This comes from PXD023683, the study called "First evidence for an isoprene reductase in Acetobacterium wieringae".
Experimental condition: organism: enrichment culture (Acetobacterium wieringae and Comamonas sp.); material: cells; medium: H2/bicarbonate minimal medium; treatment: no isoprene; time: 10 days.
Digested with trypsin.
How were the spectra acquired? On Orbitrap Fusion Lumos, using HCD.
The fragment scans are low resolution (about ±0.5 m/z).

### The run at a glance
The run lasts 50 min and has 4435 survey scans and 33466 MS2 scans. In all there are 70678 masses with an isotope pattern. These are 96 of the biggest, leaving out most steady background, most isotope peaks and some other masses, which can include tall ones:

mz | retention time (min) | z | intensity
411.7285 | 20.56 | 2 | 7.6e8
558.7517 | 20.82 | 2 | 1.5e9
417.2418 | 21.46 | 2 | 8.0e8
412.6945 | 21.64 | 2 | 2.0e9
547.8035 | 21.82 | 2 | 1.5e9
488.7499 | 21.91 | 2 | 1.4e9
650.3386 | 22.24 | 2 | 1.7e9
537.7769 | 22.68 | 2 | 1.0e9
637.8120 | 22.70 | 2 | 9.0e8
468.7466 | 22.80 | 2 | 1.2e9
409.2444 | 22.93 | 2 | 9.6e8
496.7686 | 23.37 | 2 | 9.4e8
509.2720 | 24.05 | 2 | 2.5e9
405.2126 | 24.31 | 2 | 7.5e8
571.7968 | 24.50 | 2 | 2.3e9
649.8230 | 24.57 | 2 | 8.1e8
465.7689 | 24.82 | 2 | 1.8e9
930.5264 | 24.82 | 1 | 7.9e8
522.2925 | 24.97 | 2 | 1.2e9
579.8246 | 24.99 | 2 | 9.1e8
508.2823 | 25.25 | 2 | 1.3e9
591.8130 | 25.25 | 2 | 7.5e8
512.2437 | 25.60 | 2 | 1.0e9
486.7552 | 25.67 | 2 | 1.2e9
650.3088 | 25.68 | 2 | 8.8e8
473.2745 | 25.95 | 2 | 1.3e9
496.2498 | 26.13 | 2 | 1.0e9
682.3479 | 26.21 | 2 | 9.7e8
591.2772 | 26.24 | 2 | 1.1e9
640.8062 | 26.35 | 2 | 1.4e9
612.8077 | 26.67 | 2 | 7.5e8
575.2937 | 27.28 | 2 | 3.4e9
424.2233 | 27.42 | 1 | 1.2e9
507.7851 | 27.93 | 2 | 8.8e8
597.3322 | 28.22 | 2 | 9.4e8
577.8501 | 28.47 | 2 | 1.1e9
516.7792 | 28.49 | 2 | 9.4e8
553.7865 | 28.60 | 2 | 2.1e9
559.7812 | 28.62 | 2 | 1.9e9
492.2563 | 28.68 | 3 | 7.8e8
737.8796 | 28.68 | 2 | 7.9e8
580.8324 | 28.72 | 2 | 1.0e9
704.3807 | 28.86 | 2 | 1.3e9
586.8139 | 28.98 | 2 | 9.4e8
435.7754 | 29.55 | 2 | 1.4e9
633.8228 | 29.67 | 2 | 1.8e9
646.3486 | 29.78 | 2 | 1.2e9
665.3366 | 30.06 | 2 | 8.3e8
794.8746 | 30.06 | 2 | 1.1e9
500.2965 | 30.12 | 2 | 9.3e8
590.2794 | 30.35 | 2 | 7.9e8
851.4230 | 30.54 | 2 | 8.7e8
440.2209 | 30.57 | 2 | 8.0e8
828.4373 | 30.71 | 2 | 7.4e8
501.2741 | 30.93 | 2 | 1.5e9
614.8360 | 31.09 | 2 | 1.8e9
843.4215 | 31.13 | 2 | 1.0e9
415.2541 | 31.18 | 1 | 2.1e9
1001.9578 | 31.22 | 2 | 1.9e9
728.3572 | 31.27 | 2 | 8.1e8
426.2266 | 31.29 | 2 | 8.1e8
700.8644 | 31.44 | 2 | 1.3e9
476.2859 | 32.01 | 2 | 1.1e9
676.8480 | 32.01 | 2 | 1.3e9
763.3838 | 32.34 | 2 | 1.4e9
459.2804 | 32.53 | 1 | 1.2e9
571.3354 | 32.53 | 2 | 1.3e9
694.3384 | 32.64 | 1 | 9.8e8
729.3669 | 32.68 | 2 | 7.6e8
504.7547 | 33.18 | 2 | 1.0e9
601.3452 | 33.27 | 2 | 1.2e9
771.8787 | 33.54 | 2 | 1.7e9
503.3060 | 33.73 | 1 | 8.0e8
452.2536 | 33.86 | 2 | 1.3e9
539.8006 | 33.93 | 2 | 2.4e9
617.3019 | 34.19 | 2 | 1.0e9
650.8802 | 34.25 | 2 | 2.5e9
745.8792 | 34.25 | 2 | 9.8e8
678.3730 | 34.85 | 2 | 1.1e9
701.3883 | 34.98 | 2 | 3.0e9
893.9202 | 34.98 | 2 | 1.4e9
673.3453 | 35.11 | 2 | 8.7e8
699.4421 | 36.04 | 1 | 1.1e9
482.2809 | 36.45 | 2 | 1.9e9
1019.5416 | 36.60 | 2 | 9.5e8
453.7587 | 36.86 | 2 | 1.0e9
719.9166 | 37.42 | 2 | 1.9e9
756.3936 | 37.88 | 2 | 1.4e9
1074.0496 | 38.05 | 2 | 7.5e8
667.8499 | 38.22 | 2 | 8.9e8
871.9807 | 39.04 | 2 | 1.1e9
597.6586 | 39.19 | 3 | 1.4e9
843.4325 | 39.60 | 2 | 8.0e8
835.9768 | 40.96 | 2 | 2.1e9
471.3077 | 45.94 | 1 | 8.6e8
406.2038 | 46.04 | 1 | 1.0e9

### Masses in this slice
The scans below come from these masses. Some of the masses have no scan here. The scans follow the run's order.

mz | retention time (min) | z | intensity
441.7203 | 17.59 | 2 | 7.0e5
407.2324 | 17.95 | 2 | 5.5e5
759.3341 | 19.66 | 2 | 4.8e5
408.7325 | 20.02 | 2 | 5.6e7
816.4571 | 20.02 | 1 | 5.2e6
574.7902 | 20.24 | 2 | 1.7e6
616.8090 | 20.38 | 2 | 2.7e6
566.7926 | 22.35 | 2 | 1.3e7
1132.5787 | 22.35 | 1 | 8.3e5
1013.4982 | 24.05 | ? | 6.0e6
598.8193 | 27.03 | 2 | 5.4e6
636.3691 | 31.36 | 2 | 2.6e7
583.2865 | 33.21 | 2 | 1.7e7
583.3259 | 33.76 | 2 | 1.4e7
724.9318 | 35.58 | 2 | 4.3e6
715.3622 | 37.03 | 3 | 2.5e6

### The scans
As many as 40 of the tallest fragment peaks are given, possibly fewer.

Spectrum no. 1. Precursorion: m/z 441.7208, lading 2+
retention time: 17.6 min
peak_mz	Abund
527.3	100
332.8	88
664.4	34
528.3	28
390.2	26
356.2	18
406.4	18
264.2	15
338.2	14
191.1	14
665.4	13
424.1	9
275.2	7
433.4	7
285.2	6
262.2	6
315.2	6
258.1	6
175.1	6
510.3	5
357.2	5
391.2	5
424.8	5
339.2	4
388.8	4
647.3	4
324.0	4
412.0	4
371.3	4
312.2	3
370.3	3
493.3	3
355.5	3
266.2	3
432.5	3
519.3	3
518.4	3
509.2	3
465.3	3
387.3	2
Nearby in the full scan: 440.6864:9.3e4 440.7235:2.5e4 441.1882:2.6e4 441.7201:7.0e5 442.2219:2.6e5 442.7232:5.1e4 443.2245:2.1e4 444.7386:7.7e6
Hits:
1. AFHHQSR | 99%
Peak annotations: y1 175.1, y2 262.2, y3 390.2, y4 527.3, y4²⁺ 264.2, y5 664.4, y5²⁺ 332.8, y6²⁺ 406.4, b3 356.2, b4 493.3, y4-H2O 509.2, y4-NH3 510.3, y5-NH3 647.3, b3-H2O 338.2, a2 191.1, a4 465.3, b3 M+1 357.2, y3 M+1 391.2, y4 M+1 528.3, y5 M+1 665.4

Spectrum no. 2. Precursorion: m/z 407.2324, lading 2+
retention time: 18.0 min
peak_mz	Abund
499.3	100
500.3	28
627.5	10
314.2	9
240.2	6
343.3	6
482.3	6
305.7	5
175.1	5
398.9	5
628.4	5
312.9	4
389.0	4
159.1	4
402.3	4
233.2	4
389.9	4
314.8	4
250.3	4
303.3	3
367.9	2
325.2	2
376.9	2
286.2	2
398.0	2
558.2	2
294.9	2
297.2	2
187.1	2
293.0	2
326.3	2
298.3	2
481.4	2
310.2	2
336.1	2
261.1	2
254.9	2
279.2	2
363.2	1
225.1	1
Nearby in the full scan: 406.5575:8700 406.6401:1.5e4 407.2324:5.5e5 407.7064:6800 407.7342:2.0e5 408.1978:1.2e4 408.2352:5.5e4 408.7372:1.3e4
Hits:
1. GEKPVQR | 99%
Peak annotations: y1 175.1, y2 303.3, y3 402.3, y4 499.3, y4²⁺ 250.3, y5 627.5, y5²⁺ 314.2, y2-NH3 286.2, y4-NH3 482.3, a2 159.1, y4 M+1 500.3, y5 M+1 628.4

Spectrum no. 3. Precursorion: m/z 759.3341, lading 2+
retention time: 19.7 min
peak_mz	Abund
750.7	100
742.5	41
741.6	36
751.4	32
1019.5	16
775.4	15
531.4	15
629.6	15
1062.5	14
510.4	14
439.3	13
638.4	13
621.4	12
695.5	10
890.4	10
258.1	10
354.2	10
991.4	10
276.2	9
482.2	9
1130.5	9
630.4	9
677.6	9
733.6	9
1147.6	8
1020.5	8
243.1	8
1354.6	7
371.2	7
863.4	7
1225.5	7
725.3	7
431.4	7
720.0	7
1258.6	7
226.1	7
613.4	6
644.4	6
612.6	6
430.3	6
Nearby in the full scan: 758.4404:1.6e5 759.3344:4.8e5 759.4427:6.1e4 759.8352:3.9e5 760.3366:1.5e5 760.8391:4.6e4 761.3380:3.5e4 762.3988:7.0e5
Hits:
1. QNQQEDHQAYEK | 99%
Peak annotations: y2 276.2, y3 439.3, y5 638.4, y6 775.4, y7 890.4, y8 1019.5, y9 1147.6, y11²⁺ 695.5, b2 243.1, b3 371.2, y2-H2O 258.1, y5-NH3 621.4, y9-NH3 1130.5, y10-NH3 1258.6, b2-NH3 226.1, b3-NH3 354.2, b4-NH3 482.2, b6-H2O 725.3, b7-NH3 863.4, b8-NH3 991.4, b9-NH3 1062.5, b10-NH3 1225.5, b11-NH3 1354.6, y4 or y8²⁺ 510.4, p-H2O²⁺ 750.7, y8 M+1 1020.5

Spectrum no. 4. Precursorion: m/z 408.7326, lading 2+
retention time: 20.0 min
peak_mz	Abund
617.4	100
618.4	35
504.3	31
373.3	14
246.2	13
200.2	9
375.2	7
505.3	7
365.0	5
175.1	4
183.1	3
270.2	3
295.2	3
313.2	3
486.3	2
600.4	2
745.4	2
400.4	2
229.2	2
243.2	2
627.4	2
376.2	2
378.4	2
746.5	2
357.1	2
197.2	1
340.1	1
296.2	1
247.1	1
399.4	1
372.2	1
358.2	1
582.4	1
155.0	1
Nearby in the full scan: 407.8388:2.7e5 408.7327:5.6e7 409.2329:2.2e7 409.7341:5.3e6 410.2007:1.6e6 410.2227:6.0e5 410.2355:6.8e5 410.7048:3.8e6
Hits:
1. AKLEEAR | 99%
Peak annotations: y1 175.1, y2 246.2, y3 375.2, y4 504.3, y5 617.4, y6 745.4, y6²⁺ 373.3, b2 200.2, b3 313.2, y4-H2O 486.3, y5-NH3 600.4, b2-NH3 183.1, b3-H2O 295.2, y3 M+1 376.2, y4 M+1 505.3, y5 M+1 618.4

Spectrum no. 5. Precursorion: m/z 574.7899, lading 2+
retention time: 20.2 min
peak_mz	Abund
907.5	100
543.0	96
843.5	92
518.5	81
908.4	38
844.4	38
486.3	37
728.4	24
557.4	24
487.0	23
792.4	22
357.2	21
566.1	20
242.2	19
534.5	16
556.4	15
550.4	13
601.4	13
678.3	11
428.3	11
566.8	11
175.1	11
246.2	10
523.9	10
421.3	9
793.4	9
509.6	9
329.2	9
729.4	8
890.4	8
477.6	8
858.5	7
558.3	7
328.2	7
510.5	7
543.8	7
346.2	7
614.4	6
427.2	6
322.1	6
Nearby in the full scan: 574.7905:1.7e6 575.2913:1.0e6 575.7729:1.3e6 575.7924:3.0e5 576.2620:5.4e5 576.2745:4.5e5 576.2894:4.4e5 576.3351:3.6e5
Hits:
1. LKDNQEVM(+15.99)R | 99%
Peak annotations: y1 175.1, y2 322.1, y3 421.3, y4 550.4, y5 678.3, y6 792.4, y7 907.5, y8²⁺ 518.5, b2 242.2, b3 357.2, b6 728.4, y7-NH3 890.4, a3 329.2, p-H2O²⁺ 566.1, b6 M+1 729.4, y6 M+1 793.4, y7 M+1 908.4

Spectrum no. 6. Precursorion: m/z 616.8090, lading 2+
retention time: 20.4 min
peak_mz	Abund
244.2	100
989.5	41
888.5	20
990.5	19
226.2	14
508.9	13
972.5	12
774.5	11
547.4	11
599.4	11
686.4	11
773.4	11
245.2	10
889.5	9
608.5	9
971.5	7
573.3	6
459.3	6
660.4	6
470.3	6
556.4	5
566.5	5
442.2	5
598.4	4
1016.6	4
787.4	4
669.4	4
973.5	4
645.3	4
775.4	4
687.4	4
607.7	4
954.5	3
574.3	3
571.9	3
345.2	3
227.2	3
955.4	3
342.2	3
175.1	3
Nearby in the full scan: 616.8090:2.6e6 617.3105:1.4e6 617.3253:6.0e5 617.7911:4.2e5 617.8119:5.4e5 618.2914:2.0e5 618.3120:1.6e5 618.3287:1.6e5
Hits:
1. TDKNNITSDPK | 99%
Peak annotations: y2 244.2, y5 547.4, y6 660.4, y7 774.5, y8 888.5, y9 1016.6, y9²⁺ 508.9, y10²⁺ 566.5, b3 345.2, b4 459.3, b5 573.3, b6 686.4, b7 787.4, b9 989.5, y2-H2O 226.2, y3-NH3 342.2, b4-NH3 442.2, b5-NH3 556.4, b6-NH3 669.4, b9-H2O 971.5, b9-NH3 972.5, b6 M+1 687.4, y7 M+1 775.4, y8 M+1 889.5, b9-NH3 M+1 973.5, b9 M+1 990.5

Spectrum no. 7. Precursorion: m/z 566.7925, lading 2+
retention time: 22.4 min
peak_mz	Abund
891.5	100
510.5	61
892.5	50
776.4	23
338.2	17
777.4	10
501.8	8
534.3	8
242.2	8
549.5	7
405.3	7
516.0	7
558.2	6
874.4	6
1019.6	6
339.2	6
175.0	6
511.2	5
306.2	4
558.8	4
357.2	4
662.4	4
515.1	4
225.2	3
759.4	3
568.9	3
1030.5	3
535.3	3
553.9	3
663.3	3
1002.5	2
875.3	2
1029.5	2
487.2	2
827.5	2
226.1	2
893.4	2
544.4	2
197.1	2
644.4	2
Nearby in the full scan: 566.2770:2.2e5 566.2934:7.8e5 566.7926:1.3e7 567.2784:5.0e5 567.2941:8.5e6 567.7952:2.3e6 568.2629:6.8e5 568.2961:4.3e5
Against scan 5, the neutral mass is about 15.99 Da lighter. The peaks in common include scan 5's b2, b3 and y1. Shifted by that mass: scan 5's y2 to 306.2, y3 to 405.3, y4 to 534.3, y5 to 662.4, y6 to 776.4.
Hits:
1. LKDNQEVMR | 99%
Peak annotations: y1 175.0, y2 306.2, y3 405.3, y4 534.3, y5 662.4, y6 776.4, y7 891.5, y8 1019.6, y8²⁺ 510.5, b2 242.2, b3 357.2, b7 827.5, y5-H2O 644.4, y6-NH3 759.4, y7-NH3 874.4, y8-NH3 1002.5, b2-NH3 225.2, y4 M+1 535.3, y6 M+1 777.4, y7-NH3 M+1 875.3, y7 M+1 892.5

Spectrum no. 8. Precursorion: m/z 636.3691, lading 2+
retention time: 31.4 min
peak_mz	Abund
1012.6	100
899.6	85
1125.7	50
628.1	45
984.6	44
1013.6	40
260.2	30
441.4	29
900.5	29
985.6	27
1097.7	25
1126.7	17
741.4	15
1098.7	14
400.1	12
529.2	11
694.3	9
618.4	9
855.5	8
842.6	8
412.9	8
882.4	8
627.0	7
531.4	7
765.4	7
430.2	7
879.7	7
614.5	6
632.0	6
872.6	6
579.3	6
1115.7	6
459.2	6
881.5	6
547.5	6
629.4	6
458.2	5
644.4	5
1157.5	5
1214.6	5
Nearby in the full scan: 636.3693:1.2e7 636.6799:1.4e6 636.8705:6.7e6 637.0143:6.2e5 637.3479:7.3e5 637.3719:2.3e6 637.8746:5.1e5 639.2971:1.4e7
Hits:
1. RQDEVLTGIIK | 99%
Peak annotations: y2 260.2, y4 430.2, y5 531.4, y6 644.4, y8 872.6, y10 1115.7, b3 400.1, b4 529.2, b6 741.4, b7 842.6, b8 899.6, b9 1012.6, b10 1125.7, y8-NH3 855.5, b8-H2O 881.5, b8-NH3 882.4, b8-H2O²⁺ 441.4, a9 984.6, y10-H2O or a10 1097.7, b8 M+1 900.5, b9 M+1 1013.6, b10 M+1 1126.7

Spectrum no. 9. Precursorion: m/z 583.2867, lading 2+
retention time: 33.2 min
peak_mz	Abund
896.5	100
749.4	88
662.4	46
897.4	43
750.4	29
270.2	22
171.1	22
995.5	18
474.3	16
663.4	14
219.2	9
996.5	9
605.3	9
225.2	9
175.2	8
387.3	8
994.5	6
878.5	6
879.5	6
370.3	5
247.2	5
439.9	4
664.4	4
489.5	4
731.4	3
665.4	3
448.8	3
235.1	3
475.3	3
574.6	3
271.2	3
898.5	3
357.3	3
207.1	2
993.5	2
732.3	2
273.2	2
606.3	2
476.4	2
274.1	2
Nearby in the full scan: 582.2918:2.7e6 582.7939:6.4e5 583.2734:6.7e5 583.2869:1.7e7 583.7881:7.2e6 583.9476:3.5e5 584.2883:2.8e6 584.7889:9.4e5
Hits:
1. GLVFSGMSPDR | 99%
Peak annotations: y1 175.2, y3 387.3, y4 474.3, y5 605.3, y6 662.4, y7 749.4, y8 896.5, y8²⁺ 448.8, y9 995.5, b2 171.1, b3 270.2, y2-NH3 273.2, y3-NH3 370.3, y7-H2O 731.4, y8-H2O 878.5, p-H2O²⁺ 574.6, y4 M+1 475.3, y5 M+1 606.3, y6 M+1 663.4, y7 M+1 750.4, y8 M+1 897.4, y9 M+1 996.5

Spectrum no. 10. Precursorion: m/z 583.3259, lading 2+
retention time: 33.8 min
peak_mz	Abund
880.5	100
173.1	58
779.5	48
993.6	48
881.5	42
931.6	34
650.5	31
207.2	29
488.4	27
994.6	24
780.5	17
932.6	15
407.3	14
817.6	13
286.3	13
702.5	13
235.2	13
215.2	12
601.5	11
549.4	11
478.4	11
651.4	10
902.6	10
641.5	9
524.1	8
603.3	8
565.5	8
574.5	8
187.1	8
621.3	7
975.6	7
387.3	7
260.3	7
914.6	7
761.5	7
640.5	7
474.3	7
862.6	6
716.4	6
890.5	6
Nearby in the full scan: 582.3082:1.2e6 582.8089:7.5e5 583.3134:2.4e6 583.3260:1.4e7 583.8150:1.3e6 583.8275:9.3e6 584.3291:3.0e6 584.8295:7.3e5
Hits:
1. TALTETAAFIK | 99%
Peak annotations: y2 260.3, y3 407.3, y4 478.4, y5 549.4, y6 650.5, y7 779.5, y8 880.5, y9 993.6, b2 173.1, b3 286.3, b4 387.3, y7-H2O 761.5, y8-H2O 862.6, y9-H2O 975.6, p-H2O²⁺ 574.5, y6 M+1 651.4, y7 M+1 780.5, y8 M+1 881.5, y9 M+1 994.6

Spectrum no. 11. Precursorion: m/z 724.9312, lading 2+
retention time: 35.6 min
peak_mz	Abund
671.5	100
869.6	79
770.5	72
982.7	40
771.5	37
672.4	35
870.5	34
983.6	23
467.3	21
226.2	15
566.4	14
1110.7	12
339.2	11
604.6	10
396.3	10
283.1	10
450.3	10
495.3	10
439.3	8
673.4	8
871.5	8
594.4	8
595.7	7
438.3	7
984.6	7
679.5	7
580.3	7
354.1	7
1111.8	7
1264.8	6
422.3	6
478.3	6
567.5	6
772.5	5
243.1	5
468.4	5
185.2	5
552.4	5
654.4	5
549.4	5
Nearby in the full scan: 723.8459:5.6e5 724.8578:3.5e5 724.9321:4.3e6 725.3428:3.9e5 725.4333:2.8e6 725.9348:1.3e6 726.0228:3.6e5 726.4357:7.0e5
Hits:
1. IAGPQLVVPITNAR | 99%
Peak annotations: y6 671.5, y7 770.5, y8 869.6, y9 982.7, y10 1110.7, y11²⁺ 604.6, y12 1264.8, b2 185.2, b4 339.2, b5 467.3, b6 580.3, b7 679.5, y6-NH3 654.4, b5-NH3 450.3, a5 439.3, a6 552.4, b5 M+1 468.4, y6 M+1 672.4, y7 M+1 771.5, y8 M+1 870.5, y9 M+1 983.6, y10 M+1 1111.8

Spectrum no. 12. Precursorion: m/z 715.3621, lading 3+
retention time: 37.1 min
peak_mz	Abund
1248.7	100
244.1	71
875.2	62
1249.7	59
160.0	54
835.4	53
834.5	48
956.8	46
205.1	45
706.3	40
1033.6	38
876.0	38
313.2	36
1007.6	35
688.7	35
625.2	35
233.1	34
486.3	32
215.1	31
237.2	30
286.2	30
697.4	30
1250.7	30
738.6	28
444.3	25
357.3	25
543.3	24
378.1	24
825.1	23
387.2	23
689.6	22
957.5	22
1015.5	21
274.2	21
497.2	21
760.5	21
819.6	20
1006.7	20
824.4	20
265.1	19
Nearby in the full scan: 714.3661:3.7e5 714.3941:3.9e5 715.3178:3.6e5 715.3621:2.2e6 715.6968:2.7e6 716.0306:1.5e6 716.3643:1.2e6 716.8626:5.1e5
Hits:
1. MTYTGDVKPGQFFEVSLPK | 99%
Peak annotations: y2 244.1, y3 357.3, y4 444.3, y5 543.3, y7 819.6, y11 1248.7, y11²⁺ 625.2, y12²⁺ 688.7, y13²⁺ 738.6, y15²⁺ 824.4, y16²⁺ 875.2, y17²⁺ 956.8, b2 233.1, b2-H2O 215.1, b3-H2O 378.1, a2 205.1, b4 or b9²⁺ 497.2, y11 M+1 1249.7

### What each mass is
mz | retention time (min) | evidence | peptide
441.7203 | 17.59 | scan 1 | AFHHQSR
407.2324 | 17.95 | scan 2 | GEKPVQR
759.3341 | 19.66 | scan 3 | QNQQEDHQAYEK
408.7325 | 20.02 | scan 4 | AKLEEAR
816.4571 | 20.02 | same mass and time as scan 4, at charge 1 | AKLEEAR
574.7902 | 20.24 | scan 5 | LKDNQEVM(+15.99)R
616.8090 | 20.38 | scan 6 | TDKNNITSDPK
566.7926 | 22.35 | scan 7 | LKDNQEVMR
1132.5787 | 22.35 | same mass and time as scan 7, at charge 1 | LKDNQEVMR
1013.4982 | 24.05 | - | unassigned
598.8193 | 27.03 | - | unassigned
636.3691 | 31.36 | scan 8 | RQDEVLTGIIK
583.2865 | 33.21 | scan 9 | GLVFSGMSPDR
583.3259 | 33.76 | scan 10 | TALTETAAFIK
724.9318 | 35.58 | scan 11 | IAGPQLVVPITNAR
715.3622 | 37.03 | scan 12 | MTYTGDVKPGQFFEVSLPK